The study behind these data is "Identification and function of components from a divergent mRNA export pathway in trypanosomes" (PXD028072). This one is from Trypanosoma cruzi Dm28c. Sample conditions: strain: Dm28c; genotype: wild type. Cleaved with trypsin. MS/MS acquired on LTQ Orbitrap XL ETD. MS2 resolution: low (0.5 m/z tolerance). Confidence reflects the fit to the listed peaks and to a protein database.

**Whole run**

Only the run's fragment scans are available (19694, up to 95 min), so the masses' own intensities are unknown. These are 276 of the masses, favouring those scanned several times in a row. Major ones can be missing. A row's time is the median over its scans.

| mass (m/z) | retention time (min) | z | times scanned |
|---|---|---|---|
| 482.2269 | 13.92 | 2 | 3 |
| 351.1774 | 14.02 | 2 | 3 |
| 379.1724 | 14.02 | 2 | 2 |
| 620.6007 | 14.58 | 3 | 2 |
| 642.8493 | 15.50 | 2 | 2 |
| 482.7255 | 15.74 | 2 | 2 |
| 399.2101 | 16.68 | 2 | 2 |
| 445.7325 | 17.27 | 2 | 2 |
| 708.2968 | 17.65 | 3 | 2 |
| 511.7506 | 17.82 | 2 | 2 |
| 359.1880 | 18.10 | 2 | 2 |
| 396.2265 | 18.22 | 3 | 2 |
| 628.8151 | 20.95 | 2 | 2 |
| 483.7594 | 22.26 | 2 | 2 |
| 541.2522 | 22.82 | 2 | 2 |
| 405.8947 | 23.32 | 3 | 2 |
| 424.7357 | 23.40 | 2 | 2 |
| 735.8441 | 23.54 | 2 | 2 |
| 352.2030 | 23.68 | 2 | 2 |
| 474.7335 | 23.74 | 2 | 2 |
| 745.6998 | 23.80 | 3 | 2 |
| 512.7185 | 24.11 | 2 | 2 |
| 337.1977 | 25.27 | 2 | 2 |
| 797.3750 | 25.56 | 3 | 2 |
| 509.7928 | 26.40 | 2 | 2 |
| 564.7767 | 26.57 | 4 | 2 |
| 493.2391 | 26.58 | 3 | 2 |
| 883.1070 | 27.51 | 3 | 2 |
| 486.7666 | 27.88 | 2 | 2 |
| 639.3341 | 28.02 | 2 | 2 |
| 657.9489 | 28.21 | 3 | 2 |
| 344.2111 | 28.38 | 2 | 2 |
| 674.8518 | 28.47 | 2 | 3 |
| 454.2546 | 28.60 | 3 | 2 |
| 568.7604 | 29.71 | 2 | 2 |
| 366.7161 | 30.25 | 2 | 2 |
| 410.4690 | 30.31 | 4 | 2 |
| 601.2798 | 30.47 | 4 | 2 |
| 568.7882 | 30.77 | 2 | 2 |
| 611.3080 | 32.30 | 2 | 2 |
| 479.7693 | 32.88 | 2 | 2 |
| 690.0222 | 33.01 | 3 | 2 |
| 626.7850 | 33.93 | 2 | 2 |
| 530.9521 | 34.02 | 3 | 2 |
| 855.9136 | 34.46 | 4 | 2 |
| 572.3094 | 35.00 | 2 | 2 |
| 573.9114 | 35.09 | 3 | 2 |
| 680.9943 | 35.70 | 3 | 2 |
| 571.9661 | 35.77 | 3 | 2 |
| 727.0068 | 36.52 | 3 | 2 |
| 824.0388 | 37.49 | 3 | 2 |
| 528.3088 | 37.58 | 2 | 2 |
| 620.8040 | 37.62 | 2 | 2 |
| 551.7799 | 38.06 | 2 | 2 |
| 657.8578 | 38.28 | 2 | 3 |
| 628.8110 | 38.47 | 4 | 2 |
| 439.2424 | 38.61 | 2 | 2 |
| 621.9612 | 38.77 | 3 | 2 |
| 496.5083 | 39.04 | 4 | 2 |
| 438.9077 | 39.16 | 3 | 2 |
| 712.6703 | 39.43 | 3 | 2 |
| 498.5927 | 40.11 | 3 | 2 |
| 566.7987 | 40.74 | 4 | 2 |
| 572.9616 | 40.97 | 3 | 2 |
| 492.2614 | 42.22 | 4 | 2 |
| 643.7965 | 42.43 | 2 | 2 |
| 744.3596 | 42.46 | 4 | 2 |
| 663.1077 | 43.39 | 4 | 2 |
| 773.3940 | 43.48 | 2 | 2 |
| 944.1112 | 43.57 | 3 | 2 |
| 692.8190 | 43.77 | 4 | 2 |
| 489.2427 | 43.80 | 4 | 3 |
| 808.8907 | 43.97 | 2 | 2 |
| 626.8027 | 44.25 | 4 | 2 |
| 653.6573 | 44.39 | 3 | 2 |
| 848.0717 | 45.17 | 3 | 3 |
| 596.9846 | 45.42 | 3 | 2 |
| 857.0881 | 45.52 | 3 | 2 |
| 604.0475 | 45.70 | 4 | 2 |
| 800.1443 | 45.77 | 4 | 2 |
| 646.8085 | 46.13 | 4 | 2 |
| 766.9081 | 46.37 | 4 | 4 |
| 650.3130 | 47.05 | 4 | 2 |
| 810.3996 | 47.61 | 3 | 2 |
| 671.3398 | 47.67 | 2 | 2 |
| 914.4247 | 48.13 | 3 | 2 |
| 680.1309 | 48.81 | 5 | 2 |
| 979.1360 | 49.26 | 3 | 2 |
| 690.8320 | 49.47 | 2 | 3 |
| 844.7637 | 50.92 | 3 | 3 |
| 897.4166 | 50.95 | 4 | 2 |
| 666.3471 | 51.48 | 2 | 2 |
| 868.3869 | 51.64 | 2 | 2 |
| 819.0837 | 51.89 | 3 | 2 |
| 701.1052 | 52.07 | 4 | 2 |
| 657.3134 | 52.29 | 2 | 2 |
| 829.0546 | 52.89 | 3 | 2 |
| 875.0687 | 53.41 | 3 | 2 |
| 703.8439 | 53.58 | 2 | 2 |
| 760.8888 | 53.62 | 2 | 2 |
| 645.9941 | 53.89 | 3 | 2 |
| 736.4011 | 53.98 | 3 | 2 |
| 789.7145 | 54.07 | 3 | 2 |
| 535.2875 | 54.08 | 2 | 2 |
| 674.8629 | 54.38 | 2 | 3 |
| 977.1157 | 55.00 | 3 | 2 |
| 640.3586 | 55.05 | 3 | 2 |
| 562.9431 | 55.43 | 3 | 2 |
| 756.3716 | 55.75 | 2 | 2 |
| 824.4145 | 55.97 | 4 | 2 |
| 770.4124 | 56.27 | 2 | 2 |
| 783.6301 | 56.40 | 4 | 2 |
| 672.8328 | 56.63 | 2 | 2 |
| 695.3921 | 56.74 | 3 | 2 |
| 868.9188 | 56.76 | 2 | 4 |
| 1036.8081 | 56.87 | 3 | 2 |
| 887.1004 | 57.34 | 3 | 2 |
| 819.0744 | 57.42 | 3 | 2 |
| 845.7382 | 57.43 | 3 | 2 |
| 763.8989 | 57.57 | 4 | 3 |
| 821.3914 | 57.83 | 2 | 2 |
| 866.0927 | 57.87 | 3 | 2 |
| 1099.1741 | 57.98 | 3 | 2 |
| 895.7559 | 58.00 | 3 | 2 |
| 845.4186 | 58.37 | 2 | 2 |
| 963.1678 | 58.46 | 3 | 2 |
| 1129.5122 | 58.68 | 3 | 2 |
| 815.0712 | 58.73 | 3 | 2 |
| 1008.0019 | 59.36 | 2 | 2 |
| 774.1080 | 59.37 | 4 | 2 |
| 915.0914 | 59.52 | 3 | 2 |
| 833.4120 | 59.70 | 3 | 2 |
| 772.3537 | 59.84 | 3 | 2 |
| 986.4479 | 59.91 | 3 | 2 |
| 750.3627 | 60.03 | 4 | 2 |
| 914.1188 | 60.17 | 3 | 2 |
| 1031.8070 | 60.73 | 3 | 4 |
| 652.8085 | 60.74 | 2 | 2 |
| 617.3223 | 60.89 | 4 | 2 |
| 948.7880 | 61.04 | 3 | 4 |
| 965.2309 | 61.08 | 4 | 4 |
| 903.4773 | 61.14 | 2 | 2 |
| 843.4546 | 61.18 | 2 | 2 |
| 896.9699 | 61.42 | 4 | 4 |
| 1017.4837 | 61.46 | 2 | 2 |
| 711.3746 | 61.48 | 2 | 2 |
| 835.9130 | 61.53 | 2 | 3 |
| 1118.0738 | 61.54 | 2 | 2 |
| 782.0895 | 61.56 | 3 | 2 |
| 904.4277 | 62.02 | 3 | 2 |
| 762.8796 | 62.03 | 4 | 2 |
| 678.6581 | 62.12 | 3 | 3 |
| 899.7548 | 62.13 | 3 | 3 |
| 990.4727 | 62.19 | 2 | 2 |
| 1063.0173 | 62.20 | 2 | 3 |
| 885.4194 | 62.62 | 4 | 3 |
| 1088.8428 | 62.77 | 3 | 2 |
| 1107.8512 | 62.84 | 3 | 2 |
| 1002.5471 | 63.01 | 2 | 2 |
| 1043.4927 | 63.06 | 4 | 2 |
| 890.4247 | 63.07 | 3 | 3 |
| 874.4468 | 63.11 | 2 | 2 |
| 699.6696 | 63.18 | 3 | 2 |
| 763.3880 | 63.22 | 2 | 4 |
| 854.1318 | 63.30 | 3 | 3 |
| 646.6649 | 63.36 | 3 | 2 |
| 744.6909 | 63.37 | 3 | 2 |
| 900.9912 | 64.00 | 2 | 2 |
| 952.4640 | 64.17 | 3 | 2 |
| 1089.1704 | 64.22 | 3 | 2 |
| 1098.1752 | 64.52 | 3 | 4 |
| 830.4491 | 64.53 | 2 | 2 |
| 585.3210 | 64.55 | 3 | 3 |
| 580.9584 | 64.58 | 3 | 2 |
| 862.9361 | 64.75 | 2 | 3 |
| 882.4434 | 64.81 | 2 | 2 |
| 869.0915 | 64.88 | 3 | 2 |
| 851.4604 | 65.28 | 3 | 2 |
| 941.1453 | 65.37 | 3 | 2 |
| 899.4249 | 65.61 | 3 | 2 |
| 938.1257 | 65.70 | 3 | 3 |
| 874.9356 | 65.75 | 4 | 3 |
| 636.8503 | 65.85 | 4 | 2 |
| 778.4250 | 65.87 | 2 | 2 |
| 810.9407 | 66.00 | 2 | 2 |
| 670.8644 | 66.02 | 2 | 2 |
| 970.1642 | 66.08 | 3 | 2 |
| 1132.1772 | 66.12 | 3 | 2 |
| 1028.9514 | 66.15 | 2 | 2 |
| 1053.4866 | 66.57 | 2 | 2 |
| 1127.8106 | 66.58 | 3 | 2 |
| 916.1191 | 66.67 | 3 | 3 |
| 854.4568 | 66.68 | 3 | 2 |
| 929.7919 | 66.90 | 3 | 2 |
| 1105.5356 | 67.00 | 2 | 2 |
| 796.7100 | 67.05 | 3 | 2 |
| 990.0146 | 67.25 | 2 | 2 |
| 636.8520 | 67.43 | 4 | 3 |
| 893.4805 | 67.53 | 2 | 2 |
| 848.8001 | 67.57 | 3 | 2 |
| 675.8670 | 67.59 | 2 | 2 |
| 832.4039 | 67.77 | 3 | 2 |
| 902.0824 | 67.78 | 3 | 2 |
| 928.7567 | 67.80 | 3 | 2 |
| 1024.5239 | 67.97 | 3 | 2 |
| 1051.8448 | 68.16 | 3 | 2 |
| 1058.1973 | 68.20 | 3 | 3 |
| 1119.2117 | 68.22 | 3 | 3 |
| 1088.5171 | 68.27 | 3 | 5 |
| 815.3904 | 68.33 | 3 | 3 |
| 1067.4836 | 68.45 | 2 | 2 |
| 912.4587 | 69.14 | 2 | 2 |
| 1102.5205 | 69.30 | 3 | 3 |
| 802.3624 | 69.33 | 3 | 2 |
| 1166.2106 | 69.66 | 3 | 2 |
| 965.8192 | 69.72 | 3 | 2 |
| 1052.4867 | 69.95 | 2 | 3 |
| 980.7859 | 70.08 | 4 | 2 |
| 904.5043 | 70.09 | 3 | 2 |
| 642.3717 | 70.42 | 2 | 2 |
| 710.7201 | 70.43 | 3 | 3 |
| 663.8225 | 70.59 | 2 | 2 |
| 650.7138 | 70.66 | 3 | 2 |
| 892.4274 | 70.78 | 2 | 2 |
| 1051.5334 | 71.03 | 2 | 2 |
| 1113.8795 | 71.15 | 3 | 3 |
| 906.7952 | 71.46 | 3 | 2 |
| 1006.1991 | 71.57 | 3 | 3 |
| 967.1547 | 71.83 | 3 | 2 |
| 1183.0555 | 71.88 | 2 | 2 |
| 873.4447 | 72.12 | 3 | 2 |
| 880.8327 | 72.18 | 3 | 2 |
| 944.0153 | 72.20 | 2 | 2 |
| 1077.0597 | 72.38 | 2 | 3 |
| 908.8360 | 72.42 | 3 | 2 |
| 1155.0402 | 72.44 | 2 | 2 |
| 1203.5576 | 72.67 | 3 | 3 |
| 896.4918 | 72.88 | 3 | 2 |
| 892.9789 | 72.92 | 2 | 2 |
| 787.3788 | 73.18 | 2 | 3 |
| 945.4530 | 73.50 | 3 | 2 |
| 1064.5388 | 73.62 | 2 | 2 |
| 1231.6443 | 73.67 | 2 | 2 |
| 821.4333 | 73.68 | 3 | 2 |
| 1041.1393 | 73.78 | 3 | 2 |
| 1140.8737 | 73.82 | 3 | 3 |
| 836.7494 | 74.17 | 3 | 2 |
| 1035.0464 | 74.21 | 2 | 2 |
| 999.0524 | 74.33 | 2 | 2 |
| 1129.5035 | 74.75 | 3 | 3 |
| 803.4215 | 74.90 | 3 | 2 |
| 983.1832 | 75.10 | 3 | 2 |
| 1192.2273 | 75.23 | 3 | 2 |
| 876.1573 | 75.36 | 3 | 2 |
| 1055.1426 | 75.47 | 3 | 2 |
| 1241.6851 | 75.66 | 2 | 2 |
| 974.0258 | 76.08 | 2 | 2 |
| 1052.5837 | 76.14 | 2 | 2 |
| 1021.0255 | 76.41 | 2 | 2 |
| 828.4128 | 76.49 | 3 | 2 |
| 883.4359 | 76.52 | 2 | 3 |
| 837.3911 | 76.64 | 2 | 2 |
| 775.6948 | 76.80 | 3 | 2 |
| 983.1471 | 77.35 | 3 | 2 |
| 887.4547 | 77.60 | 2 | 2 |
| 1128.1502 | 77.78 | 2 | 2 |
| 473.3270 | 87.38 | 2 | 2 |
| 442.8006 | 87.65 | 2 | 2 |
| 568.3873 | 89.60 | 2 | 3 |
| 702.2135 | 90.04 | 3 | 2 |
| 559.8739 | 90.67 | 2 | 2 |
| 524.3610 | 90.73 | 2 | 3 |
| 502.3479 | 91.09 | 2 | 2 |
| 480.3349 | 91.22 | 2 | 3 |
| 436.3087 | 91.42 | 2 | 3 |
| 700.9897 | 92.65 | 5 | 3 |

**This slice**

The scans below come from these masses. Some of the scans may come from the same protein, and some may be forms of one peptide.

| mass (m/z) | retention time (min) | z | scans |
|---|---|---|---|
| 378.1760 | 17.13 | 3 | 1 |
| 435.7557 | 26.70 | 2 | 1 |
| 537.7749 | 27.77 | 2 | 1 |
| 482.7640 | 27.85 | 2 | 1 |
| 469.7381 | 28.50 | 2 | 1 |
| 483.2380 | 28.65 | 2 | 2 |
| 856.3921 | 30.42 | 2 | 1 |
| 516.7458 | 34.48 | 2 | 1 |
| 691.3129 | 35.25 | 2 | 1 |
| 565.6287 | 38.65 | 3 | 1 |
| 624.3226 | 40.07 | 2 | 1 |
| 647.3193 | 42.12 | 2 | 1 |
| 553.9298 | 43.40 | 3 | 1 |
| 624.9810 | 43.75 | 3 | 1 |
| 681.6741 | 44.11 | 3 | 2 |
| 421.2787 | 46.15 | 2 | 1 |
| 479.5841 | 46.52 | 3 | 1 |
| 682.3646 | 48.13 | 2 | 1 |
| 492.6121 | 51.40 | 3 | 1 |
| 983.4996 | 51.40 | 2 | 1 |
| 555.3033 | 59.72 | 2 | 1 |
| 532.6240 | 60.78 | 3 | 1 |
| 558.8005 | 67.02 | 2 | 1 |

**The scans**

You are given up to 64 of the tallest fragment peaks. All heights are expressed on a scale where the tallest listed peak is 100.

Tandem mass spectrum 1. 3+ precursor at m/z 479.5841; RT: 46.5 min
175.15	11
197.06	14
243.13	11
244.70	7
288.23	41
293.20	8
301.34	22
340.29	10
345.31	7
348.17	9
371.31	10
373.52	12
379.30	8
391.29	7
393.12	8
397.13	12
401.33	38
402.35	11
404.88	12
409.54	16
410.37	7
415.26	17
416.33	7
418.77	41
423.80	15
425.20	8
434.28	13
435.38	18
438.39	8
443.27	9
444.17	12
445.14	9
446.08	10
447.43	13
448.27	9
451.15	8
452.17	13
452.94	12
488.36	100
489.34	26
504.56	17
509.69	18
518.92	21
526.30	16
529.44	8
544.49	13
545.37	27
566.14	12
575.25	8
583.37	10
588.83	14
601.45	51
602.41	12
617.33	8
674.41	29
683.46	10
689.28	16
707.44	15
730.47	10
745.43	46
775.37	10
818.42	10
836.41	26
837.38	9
Assignments: y1 +R (175.15) | y2 +I (288.23) | y3 +L (401.33) | y4 +S (488.36) | y4(2+) (244.70) | y5 +L (601.45) | y5(2+) (301.34) | y6 +E (730.47) | y7(2+) +Y (447.43) | b3 +ERE (415.26) | b5 +EY (707.44) | b6 +E (836.41) | b6(2+) (418.77) | b8(2+) +LS (518.92) | b9(2+) +L (575.25) | y7-H2O(2+) (438.39) | b4-H2O (526.30) | b5-H2O(2+) (345.31) | b6-H2O (818.42) | y3 isotope (402.35) | y4 isotope (489.34) | y5 isotope (602.41) | b6 isotope (837.38)
Possible sequences: {"EREEYELSLIR": "99%"}

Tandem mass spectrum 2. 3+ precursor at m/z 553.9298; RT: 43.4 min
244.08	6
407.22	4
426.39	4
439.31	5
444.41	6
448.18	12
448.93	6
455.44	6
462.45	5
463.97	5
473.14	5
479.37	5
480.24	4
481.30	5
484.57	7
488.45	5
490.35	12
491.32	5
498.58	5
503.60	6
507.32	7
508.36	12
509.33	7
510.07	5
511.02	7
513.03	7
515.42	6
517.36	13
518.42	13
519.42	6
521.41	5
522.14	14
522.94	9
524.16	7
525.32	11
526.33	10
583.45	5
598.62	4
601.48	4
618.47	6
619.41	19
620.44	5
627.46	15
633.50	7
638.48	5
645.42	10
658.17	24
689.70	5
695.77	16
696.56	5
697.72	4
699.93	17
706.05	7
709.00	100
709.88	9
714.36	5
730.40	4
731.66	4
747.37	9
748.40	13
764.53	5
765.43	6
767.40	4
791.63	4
Assignments: y4 (490.35) | y5 +E (619.41) | y6 +E (748.40) | y11(2+) (709.00) | b2 +DQ (244.08) | b3 +Y (407.22) | b6 +KTE (765.43) | y11-H2O(2+) (699.93) | b4-H2O (517.36) | b6-H2O (747.37) | y10(2+) or b10-H2O(2+) (627.46) | y5 isotope (620.44)
Possible sequences: {"DQYKTEFEETIEK": "99%"}

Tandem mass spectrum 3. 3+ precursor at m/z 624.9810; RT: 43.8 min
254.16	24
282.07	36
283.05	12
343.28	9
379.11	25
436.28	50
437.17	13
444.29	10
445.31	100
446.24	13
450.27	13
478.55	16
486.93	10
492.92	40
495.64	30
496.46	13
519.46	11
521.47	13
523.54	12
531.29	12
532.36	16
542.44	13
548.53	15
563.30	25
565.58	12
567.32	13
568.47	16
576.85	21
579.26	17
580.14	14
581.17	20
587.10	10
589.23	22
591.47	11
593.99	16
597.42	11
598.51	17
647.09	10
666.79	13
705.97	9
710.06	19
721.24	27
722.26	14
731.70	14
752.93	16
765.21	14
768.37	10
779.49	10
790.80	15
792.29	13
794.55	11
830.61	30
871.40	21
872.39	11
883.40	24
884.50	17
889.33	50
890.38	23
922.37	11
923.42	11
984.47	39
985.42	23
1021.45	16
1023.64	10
Assignments: y4 (563.30) | y4(2+) (282.07) | y6 +TG (721.24) | y7 +A (792.29) | y8 +P (889.33) | y8(2+) (445.31) | y9(2+) +T (495.64) | y15(2+) (830.61) | b8 (883.40) | b9 +T (984.47) | b9(2+) (492.92) | b11(2+) +PA (576.85) | y8-H2O(2+) (436.28) | b10-H2O(2+) (532.36) | y6 isotope (722.26) | b8 isotope (884.50) | y8 isotope (890.38) | b9 isotope (985.42)
Possible sequences: {"LVHSEFGITPATGVC(cam)ER": "99%"}

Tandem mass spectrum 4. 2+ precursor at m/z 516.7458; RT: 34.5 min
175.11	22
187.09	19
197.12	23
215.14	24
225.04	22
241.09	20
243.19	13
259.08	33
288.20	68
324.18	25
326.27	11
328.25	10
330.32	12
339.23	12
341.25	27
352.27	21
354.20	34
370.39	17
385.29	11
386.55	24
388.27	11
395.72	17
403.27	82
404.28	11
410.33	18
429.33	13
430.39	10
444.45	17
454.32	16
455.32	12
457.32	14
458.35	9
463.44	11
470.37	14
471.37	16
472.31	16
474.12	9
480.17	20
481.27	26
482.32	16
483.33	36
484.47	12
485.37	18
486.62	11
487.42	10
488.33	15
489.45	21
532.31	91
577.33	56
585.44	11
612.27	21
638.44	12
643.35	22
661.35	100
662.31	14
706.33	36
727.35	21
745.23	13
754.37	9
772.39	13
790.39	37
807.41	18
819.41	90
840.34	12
Assignments: y1 +R (175.11) | y2 +I (288.20) | y3 +D (403.27) | y4 +E (532.31) | y5 +E (661.35) | y6 +E (790.39) | y6(2+) (395.72) | b2 +EL (243.19) | b6 (745.23) | y3-H2O (385.29) | y5-H2O (643.35) | y6-H2O (772.39) | b3-H2O (354.20) | b4-H2O (483.33) | b5-H2O (612.27) | b6-H2O (727.35) | a2 (215.14) | y3 isotope (404.28) | b4-H2O isotope (484.47) | y5 isotope (662.31)
Possible sequences: {"ELEEEDIR": "99%"}

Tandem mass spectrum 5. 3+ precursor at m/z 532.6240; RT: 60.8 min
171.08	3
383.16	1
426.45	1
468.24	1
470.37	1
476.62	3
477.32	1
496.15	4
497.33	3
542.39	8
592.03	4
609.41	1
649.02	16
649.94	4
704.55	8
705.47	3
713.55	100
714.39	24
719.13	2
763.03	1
Assignments: y8(2+) (476.62) | y9(2+) +M (542.39) | y10(2+) +V (592.03) | y11(2+) +N (649.02) | y12(2+) +E (713.55) | b2 +AV (171.08)
Possible sequences: {"AVENVMTELLLHAR": "99%"}

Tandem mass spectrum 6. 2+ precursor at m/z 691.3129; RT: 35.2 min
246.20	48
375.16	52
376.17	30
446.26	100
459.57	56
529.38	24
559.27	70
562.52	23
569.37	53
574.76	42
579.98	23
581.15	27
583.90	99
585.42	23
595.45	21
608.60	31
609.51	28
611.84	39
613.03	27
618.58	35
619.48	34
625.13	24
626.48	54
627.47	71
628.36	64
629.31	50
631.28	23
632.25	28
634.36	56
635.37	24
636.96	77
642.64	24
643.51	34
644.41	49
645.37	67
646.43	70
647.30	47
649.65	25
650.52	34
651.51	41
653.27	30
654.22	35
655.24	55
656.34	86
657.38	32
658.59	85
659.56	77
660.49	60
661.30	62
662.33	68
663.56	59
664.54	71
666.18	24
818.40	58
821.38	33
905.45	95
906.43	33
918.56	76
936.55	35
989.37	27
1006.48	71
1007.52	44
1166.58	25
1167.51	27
Assignments: y2 +AR (246.20) | y3 +E (375.16) | y4 +A (446.26) | y5 +I (559.27) | y7 +MQ (818.40) | y8 +S (905.45) | y9 +T (1006.48) | y10 +C(cam) (1166.58) | y10(2+) (583.90) | y11(2+) +T (634.36) | b9-H2O (989.37) | y8 isotope (906.43) | y9 isotope (1007.52)
Possible sequences: {"NTC(cam)TSMQIAEAR": "99%"}

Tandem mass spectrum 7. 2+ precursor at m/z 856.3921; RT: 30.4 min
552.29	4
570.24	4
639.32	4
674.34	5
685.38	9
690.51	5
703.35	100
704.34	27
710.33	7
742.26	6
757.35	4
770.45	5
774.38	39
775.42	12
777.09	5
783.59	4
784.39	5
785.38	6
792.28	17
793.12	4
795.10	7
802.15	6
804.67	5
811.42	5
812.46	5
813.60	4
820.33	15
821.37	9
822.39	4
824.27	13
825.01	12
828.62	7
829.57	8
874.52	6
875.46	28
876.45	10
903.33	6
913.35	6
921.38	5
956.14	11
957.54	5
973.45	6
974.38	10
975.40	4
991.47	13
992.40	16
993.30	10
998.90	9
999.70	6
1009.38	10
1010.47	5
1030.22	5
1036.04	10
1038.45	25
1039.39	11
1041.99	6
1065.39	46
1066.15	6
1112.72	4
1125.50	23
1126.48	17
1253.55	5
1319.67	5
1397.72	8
Assignments: y7 (703.35) | y8 +A (774.38) | y9 +T (875.46) | y10 +Y (1038.45) | y11 +S (1125.50) | y12 +Q (1253.55) | y14 +GS (1397.72) | b7 (674.34) | b10 +YTA (1009.38) | y7-H2O (685.38) | y8-NH3 (757.35) | b6-NH3 (570.24) | b8-NH3 (820.33) | b9-NH3 (921.38) | b10-H2O (991.47) | b10-NH3 (992.40) | y7 isotope (704.34) | y8 isotope (775.42) | b8-NH3 isotope (821.37) | y9 isotope (876.45) | b10-NH3 isotope (993.30) | b10 isotope (1010.47) | y10 isotope (1039.39) | y11 isotope (1126.48)
Possible sequences: {"ANEGSQSYTAPSAAETK": "99%"}

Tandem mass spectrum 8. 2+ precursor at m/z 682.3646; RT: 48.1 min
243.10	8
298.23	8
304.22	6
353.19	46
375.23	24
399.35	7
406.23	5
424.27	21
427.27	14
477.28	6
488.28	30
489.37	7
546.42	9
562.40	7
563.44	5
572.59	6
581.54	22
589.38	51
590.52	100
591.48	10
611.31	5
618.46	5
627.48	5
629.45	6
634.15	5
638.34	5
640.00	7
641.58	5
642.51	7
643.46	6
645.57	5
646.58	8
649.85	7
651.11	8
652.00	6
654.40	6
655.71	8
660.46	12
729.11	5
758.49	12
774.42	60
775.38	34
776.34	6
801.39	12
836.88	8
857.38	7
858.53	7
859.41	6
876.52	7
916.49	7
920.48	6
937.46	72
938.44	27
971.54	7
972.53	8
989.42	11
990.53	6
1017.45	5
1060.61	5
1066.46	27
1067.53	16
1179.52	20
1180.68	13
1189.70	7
Assignments: y2 +ER (304.22) | y3 +A (375.23) | y4 +L (488.28) | y5 +T (589.38) | y6 +A (660.46) | y7 +N (774.42) | y8 +Y (937.46) | y9 +E (1066.46) | y10 +L (1179.52) | b3 +AIL (298.23) | b4 +E (427.27) | b8 (876.52) | b9 +L (989.42) | b10 +A (1060.61) | b11 +E (1189.70) | y8-NH3 (920.48) | y10-H2O(2+) (581.54) | b7-NH3 (758.49) | b9-H2O (971.54) | b9-NH3 (972.53) | a4 (399.35) | a5 (562.40) | y10(2+) or b5 (590.52) | y4 isotope (489.37) | y8 isotope (938.44) | b9 isotope (990.53) | y9 isotope (1067.53) | y10 isotope (1180.68)
Possible sequences: {"AILEYNATLAER": "99%"}

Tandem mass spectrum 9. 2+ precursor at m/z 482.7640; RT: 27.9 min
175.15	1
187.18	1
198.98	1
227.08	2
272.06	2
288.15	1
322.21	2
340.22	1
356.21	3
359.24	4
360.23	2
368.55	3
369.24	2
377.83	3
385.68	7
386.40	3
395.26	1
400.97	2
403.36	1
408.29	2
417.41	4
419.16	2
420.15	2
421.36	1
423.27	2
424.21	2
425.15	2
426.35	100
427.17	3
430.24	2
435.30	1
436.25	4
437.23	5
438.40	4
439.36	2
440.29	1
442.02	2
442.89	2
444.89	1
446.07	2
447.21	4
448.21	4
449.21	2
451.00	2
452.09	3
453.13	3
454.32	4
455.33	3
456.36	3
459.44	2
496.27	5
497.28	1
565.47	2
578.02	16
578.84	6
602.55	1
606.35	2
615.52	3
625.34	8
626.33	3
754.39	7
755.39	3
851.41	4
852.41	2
Assignments: y3 +ALR (359.24) | y4 +H (496.27) | y5 +E (625.34) | y6 +E (754.39) | y6(2+) (377.83) | y7 +P (851.41) | y7(2+) (426.35) | y4 isotope (497.28) | y5 isotope (626.33) | y6 isotope (755.39) | y7 isotope (852.41)
Possible sequences: {"IPEEHALR": "99%"}

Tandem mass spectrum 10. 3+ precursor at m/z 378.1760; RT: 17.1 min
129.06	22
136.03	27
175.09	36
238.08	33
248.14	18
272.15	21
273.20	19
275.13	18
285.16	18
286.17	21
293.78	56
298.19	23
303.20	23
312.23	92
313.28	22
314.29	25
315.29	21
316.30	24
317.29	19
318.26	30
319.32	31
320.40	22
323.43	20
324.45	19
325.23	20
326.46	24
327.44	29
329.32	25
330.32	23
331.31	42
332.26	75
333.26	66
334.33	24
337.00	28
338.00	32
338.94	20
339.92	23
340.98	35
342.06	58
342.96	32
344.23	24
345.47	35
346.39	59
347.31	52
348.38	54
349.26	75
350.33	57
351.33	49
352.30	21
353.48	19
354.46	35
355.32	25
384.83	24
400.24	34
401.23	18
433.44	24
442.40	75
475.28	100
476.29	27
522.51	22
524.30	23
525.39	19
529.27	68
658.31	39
Assignments: y1 +R (175.09) | y2 +H (312.23) | y3 +Y (475.28) | b2 +RE (286.17) | b3 +N (400.24) | b4 +E (529.27) | b5 +E (658.31) | immonium Y (136.03) | y3 isotope (476.29)
Possible sequences: {"RENEEYHR": "99%"}

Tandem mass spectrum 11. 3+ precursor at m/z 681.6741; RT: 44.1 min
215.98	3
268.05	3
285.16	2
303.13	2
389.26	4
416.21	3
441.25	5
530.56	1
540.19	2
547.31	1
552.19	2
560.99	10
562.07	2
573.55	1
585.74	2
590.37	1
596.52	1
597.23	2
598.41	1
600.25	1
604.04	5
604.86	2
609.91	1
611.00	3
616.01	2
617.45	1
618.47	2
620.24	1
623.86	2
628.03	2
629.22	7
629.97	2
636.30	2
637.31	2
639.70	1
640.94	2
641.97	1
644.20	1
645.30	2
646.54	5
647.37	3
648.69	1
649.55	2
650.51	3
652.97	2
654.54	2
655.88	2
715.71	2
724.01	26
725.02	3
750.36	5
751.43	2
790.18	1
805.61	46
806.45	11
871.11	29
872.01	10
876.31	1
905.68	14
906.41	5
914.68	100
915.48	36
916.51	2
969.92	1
Assignments: y8 (750.36) | y9 +R (906.41) | y11(2+) +LT (560.99) | y12(2+) +D (618.47) | y14(2+) +NP (724.01) | y15(2+) +Y (805.61) | y16(2+) +M (871.11) | y17(2+) +S (914.68) | b2 +SQ (215.98) | y17-H2O(2+) or y17-NH3(2+) (905.68) | y8 isotope (751.43)
Possible sequences: {"SQSMYNPDLTRPLPGGGPR": "99%"}

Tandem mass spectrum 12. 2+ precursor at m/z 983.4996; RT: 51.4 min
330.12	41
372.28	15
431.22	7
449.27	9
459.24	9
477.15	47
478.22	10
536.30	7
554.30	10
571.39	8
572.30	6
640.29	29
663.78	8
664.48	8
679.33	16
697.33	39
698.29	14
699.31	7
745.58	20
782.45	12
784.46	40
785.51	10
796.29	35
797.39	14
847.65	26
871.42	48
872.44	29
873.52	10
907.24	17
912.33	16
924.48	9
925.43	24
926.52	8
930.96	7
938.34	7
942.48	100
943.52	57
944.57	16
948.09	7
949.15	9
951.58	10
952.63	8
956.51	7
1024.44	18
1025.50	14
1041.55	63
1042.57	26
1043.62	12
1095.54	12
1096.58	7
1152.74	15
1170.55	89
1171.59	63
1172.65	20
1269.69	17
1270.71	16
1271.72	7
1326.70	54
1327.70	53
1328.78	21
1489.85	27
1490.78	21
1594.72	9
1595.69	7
Assignments: y3 +KPK (372.28) | y7 (784.46) | y8 +S (871.42) | y9 +A (942.48) | y10 +V (1041.55) | y11 +E (1170.55) | y12 +V (1269.69) | y13 +G (1326.70) | y13(2+) (663.78) | y14 +Y (1489.85) | y14(2+) (745.58) | y16(2+) +GF (847.65) | b3 +(ac)-TEG (330.12) | b4 +F (477.15) | b5 +Y (640.29) | b6 +G (697.33) | b7 +V (796.29) | b8 +E (925.43) | b9 +V (1024.44) | b10 +A (1095.54) | b15 (1594.72) | y9-H2O (924.48) | b4-H2O (459.24) | b6-H2O (679.33) | b8-H2O (907.24) | a4 (449.27) | b4 isotope (478.22) | b6 isotope (698.29) | y7 isotope (785.51) | b7 isotope (797.39) | y8 isotope (872.44) | b8 isotope (926.52) | y9 isotope (943.52) | b9 isotope (1025.50) | y10 isotope (1042.57) | b10 isotope (1096.58) | y11 isotope (1171.59) | y12 isotope (1270.71) | y13 isotope (1327.70) | y14 isotope (1490.78) | b15 isotope (1595.69)
Possible sequences: {"(ac)-TEGFYGVEVASGQQVKPK": "99%"}

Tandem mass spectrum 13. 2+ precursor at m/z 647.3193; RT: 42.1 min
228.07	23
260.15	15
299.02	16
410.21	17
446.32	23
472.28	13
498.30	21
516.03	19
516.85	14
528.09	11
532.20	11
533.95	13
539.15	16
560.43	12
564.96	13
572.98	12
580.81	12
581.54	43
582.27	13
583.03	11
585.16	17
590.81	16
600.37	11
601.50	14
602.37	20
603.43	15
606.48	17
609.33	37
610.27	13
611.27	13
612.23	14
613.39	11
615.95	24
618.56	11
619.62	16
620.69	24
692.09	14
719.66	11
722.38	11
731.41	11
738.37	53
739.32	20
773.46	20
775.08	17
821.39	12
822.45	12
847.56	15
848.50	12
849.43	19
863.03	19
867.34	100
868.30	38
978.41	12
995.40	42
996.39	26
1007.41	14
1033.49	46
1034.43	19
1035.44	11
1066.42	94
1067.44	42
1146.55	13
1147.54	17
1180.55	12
Assignments: y2 +LK (260.15) | y4 +DA (446.32) | y5 +Y (609.33) | y6 +E (738.37) | y7 +E (867.34) | y8 +Q (995.40) | y8(2+) (498.30) | y9 +A (1066.42) | y9(2+) (533.95) | y10 +N (1180.55) | y10(2+) (590.81) | b2 +IN (228.07) | b3 +A (299.02) | b10 (1147.54) | y7-H2O (849.43) | y8-NH3 (978.41) | b4-NH3 (410.21) | b5-NH3 (539.15) | y5 isotope (610.27) | y6 isotope (739.32) | y7 isotope (868.30) | y8 isotope (996.39) | y9 isotope (1067.44)
Possible sequences: {"INAQEEYDALK": "99%"}

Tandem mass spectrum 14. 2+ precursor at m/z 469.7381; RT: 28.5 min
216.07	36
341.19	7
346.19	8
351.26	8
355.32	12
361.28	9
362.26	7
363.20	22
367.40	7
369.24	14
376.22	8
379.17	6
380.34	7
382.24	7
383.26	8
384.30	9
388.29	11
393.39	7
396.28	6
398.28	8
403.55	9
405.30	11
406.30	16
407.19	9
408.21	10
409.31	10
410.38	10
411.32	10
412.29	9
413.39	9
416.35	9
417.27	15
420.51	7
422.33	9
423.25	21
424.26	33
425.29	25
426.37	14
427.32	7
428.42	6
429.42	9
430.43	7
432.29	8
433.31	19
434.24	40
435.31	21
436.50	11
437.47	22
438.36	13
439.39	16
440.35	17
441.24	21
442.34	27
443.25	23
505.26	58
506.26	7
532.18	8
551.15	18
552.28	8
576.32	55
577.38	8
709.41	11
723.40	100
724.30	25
Assignments: y3 +VSR (361.28) | y5 +GS (505.26) | y6 +A (576.32) | y7 +F (723.40) | b2 +SQ (216.07) | b3 +F (363.20) | b4 +A (434.24) | b3-NH3 (346.19) | y5 isotope (506.26) | y6 isotope (577.38) | y7 isotope (724.30)
Possible sequences: {"SQFAGSVSR": "99%"}

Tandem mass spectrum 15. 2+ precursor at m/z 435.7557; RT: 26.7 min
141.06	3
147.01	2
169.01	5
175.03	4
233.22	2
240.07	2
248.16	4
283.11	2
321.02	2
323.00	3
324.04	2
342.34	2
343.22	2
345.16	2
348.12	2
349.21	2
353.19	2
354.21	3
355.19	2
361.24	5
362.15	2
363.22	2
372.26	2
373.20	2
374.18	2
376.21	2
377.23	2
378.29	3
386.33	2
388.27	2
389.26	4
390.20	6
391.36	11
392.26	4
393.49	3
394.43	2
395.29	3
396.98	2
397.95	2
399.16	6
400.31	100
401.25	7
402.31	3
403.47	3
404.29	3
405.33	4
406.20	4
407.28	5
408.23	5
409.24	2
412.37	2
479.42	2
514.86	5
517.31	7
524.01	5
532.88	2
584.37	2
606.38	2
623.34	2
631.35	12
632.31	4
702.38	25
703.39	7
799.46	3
Assignments: y2 +TK (248.16) | y3 +I (361.24) | y5 +GV (517.31) | y6 +N (631.35) | y7 +A (702.38) | y8 +P (799.46) | y8(2+) (400.31) | b2 +AP (169.01) | b3 +A (240.07) | b4 +N (354.21) | b7 +GVI (623.34) | y8-H2O(2+) (391.36) | a2 (141.06) | y6 isotope (632.31) | y7 isotope (703.39)
Possible sequences: {"APANGVITK": "99%"}

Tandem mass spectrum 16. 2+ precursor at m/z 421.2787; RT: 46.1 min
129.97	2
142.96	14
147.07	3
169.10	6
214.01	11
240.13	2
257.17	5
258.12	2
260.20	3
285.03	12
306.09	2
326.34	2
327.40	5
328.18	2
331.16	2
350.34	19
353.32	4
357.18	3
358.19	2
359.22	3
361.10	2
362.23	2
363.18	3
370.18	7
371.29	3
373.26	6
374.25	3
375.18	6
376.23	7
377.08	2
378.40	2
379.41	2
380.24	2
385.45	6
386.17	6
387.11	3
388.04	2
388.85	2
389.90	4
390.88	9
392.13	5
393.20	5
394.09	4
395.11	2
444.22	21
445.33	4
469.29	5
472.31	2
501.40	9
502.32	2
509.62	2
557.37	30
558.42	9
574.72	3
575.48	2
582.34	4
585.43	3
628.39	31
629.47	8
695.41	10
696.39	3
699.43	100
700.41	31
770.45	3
Assignments: y1 +K (147.07) | y2 +I (260.20) | y3 +L (373.26) | y4 +A (444.22) | y5 +L (557.37) | y6 +A (628.39) | y7 +A (699.43) | y7(2+) (350.34) | y8 +A (770.45) | b2 +AA (142.96) | b3 +A (214.01) | b4 +A (285.03) | b6 +LA (469.29) | b7 +L (582.34) | b8 +I (695.41) | b5-H2O (380.24) | a4 (257.17) | a5 (370.18) | y4 isotope (445.33) | y5 isotope (558.42) | y6 isotope (629.47) | b8 isotope (696.39) | y7 isotope (700.41)
Possible sequences: {"AAAALALIK": "99%"}

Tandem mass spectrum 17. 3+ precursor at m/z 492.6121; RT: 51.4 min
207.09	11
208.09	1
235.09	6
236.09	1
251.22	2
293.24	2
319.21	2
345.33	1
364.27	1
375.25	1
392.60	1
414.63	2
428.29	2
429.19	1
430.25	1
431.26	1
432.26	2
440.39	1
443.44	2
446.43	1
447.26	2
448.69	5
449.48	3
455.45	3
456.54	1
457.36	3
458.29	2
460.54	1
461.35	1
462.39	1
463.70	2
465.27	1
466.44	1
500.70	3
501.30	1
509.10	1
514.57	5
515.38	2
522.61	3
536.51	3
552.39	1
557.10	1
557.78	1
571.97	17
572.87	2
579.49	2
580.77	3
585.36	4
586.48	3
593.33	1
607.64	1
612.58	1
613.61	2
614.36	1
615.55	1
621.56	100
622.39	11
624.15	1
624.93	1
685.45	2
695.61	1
Assignments: y5 (585.36) | y8(2+) +SLK (457.36) | y9(2+) +N (514.57) | y10(2+) +D (571.97) | y11(2+) +V (621.56) | b2 +SF (235.09) | a2 (207.09)
Possible sequences: {"SFVDNSLKPLISR": "99%"}

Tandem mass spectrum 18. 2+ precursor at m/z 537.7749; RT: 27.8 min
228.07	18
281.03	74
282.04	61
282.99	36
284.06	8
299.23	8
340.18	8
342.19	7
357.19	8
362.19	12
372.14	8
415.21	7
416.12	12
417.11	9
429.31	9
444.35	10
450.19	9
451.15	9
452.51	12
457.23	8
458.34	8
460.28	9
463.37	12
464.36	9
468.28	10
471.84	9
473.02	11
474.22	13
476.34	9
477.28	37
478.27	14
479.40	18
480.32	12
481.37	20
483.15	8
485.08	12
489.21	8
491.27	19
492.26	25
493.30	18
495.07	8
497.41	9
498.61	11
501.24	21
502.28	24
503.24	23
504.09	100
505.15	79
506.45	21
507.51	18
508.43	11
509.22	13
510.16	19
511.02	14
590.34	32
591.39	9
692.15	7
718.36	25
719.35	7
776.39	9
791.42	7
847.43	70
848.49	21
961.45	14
Assignments: y3 +NTK (362.19) | y4 +D (477.28) | y5 +L (590.34) | y6 +Q (718.36) | y7 +E (847.43) | y8 +N (961.45) | y8(2+) (481.37) | b2 +IN (228.07) | b3 +E (357.19) | y7-H2O(2+) (415.21) | b3-NH3 (340.18) | b4-NH3 (468.28) | a4 (457.23) | y4 isotope (478.27) | y5 isotope (591.39) | y6 isotope (719.35) | y7 isotope (848.49)
Possible sequences: {"INEQLDNTK": "99%"}

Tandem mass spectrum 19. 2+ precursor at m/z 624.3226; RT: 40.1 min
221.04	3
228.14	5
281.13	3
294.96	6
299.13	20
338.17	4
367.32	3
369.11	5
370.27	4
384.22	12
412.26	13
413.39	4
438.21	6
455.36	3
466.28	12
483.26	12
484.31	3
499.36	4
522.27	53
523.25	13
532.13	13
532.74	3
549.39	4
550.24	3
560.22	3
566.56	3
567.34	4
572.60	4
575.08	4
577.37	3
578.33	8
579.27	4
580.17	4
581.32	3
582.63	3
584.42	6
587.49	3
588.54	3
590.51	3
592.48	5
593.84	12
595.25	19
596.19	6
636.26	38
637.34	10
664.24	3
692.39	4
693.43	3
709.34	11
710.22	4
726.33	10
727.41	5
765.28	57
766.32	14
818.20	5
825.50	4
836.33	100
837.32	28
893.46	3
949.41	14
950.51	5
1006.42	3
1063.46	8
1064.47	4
Assignments: y2 +YR (338.17) | y4 +PS (522.27) | y5 +N (636.26) | y6 +E (765.28) | y7 +A (836.33) | y8 +I (949.41) | y9 +N (1063.46) | y9(2+) (532.13) | b3 +ALN (299.13) | b4 +I (412.26) | b5 +A (483.26) | b7 +EN (726.33) | b3-H2O (281.13) | b6-NH3 (595.25) | b7-NH3 (709.34) | b9-NH3 (893.46) | a4 (384.22) | b5-NH3 or y8-H2O(2+) (466.28) | b4 isotope (413.39) | b5 isotope (484.31) | y4 isotope (523.25) | b6-NH3 isotope (596.19) | y5 isotope (637.34) | b7-NH3 isotope (710.22) | b7 isotope (727.41) | y6 isotope (766.32) | y7 isotope (837.32) | y8 isotope (950.51) | y9 isotope (1064.47)
Possible sequences: {"ALNIAENPSYR": "99%"}

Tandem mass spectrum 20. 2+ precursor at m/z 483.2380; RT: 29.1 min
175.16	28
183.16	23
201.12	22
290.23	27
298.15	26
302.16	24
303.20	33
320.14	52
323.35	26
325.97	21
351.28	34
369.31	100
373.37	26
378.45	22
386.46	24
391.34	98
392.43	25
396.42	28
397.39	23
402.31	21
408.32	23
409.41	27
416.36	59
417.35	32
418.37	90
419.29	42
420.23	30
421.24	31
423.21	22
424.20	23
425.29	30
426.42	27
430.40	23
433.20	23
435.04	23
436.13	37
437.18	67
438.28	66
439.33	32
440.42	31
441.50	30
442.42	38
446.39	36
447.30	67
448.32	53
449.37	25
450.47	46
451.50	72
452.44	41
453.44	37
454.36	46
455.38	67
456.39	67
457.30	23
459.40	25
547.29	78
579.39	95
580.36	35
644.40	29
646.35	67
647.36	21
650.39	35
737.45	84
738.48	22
Assignments: -
Possible sequences: unassigned

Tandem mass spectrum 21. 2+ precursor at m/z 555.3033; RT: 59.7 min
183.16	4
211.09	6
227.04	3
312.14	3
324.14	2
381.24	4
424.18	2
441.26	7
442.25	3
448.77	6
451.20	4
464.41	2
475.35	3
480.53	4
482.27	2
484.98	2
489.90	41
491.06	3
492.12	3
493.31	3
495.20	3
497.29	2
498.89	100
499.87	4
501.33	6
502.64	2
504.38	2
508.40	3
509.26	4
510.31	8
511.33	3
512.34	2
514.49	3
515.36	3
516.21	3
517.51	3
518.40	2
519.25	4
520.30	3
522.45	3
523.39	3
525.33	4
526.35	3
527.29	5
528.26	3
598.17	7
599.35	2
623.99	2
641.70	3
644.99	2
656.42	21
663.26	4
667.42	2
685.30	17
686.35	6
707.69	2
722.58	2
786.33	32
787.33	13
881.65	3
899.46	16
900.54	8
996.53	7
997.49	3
Assignments: y3 +FER (451.20) | y4 +F (598.17) | y5 +S (685.30) | y6 +T (786.33) | y7 +L (899.46) | y8 +P (996.53) | y8(2+) (498.89) | b2 +IP (211.09) | b3 +L (324.14) | y8-H2O(2+) (489.90) | a2 (183.16) | y4 isotope (599.35) | y5 isotope (686.35) | y6 isotope (787.33) | y7 isotope (900.54) | y8 isotope (997.49)
Possible sequences: {"IPLTSFFER": "99%"}

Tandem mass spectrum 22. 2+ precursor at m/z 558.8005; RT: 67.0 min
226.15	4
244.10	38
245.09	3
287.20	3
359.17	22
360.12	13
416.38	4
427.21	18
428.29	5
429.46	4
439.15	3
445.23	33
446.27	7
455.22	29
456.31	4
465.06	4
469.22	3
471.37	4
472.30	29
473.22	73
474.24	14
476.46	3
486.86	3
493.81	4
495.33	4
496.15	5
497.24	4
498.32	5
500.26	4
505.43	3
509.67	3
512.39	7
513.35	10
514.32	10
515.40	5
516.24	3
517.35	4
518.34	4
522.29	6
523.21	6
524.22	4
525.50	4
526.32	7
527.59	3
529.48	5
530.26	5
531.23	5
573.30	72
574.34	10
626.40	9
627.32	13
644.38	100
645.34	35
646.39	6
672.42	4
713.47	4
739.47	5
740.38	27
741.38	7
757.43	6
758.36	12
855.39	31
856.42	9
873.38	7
Assignments: y2 +PK (244.10) | y3 +D (359.17) | y4 +L (472.30) | y5 +T (573.30) | y6 +A (644.38) | y7 +I (757.43) | b3 +(pyro)-QFT (360.12) | b4 +I (473.22) | b7 +ATL (758.36) | b8 +D (873.38) | y2-H2O (226.15) | y6-H2O (626.40) | y7-H2O (739.47) | b5-H2O (526.32) | b8-H2O (855.39) | a4 (445.23) | b4-H2O or y4-NH3 (455.22) | b6-H2O or y6-NH3 (627.32) | b7-H2O or y7-NH3 (740.38) | b4 isotope (474.24) | y5 isotope (574.34)
Possible sequences: {"(pyro)-QFTIATLDPK": "99%"}

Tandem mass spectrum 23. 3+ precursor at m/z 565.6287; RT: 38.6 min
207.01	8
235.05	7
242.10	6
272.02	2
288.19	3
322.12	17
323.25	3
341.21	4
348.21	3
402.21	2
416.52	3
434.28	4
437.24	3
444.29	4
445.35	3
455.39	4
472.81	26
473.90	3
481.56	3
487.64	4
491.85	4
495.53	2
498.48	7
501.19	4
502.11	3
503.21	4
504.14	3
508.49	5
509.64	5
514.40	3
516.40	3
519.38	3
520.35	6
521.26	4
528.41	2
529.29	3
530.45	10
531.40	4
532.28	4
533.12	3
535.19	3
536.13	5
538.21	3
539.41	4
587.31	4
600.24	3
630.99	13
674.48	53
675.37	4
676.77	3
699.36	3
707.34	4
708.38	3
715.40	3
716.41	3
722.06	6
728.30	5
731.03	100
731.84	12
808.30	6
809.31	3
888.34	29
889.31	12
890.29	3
Assignments: y4 (503.21) | y11(2+) (630.99) | y12(2+) +S (674.48) | y13(2+) +I (731.03) | b2 +AY (235.05) | b3 +I (348.21) | a2 (207.01)
Possible sequences: {"AYISSLVESNKEQAR": "90%"}

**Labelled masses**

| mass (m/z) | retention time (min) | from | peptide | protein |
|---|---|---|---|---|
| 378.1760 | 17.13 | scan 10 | RENEEYHR | Trichohyalin-plectin-homology domain-containing protein (V5B8Z3) |
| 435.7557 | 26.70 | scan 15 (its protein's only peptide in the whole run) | APANGVITK | dihydrolipoyllysine-residue succinyltransferase (A0A2V2V5E2) (rests on one peptide) |
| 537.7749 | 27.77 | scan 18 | INEQLDNTK | Vesicle-associated membrane protein (V5BFM1) |
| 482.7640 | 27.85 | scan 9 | IPEEHALR | Putative nucleolar RNA-binding protein (A0A2V2UYC6) |
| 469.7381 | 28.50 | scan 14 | SQFAGSVSR | Vesicle-associated membrane protein (V5BFM1) |
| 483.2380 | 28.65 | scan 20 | not assigned | - |
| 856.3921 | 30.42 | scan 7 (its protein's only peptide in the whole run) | ANEGSQSYTAPSAAETK | GOLD domain-containing protein (V5B7K8) (rests on one peptide) |
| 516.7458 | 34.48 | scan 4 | ELEEEDIR | Trichohyalin-plectin-homology domain-containing protein (V5B8Z3) |
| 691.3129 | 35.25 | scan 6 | NTC(cam)TSMQIAEAR | Uncharacterized protein (V5B266) |
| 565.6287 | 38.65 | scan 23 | AYISSLVESNKEQAR | Trichohyalin-plectin-homology domain-containing protein (V5B8Z3) |
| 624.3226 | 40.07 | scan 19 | ALNIAENPSYR | Uncharacterized protein (V5B266) |
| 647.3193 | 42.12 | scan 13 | INAQEEYDALK | Flagellum attachment zone protein 6 (A0A2V2V5C0) |
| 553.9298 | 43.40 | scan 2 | DQYKTEFEETIEK | Trichohyalin-plectin-homology domain-containing protein (V5B8Z3) |
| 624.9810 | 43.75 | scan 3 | LVHSEFGITPATGVC(cam)ER | Uncharacterized protein (V5B266) |
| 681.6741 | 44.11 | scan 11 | SQSMYNPDLTRPLPGGGPR | Trichohyalin-plectin-homology domain-containing protein (V5B8Z3) |
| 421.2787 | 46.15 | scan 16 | AAAALALIK | Trichohyalin-plectin-homology domain-containing protein (V5B8Z3) |
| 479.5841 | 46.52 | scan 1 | EREEYELSLIR | Trichohyalin-plectin-homology domain-containing protein (V5B8Z3) |
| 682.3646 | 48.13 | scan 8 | AILEYNATLAER | Trichohyalin-plectin-homology domain-containing protein (V5B8Z3) |
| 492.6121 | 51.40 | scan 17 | SFVDNSLKPLISR | Flagellum attachment zone protein 6 (A0A2V2V5C0) |
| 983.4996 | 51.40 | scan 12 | (ac)-TEGFYGVEVASGQQVKPK | Putative nucleolar RNA-binding protein (A0A2V2UYC6) |
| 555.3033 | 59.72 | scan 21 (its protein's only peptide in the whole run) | IPLTSFFER | Uncharacterized protein (V5BS07) (rests on one peptide) |
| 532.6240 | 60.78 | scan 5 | AVENVMTELLLHAR | Small ribosomal subunit protein uS10 (A0A2V2WDB1) |
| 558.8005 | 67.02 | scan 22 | (pyro)-QFTIATLDPK | Putative nucleolar RNA-binding protein (A0A2V2UYC6) |

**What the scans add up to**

- Scans 1, 2, 4, 8, 10, 11, 16 and 23: 8 peptides of Trichohyalin-plectin-homology domain-containing protein (TCDM_09813, V5B8Z3). These scans cover residues 36-43, 61-79, 137-151, 188-198, 224-231, 250-261, 271-283 and 307-315 of its 351 residues.
- Scans 3, 6 and 19: 3 peptides of Uncharacterized protein (TCDM_04041, V5B266). These scans cover residues 37-53 and 136-158 of its 380 residues.
- Scans 9, 12 and 22: 3 peptides of Putative nucleolar RNA-binding protein (C4B63_78g20, A0A2V2UYC6). These scans cover residues 2-27 and 51-60 of its 180 residues.
- Scans 13 and 17: 2 peptides of Flagellum attachment zone protein 6 (C4B63_43g197, A0A2V2V5C0). These scans cover residues 691-714 of its 1281 residues.
- Scans 14 and 18: 2 peptides of Vesicle-associated membrane protein (TCDM_14444, V5BFM1). These scans cover residues 87-95 and 133-141 of its 222 residues.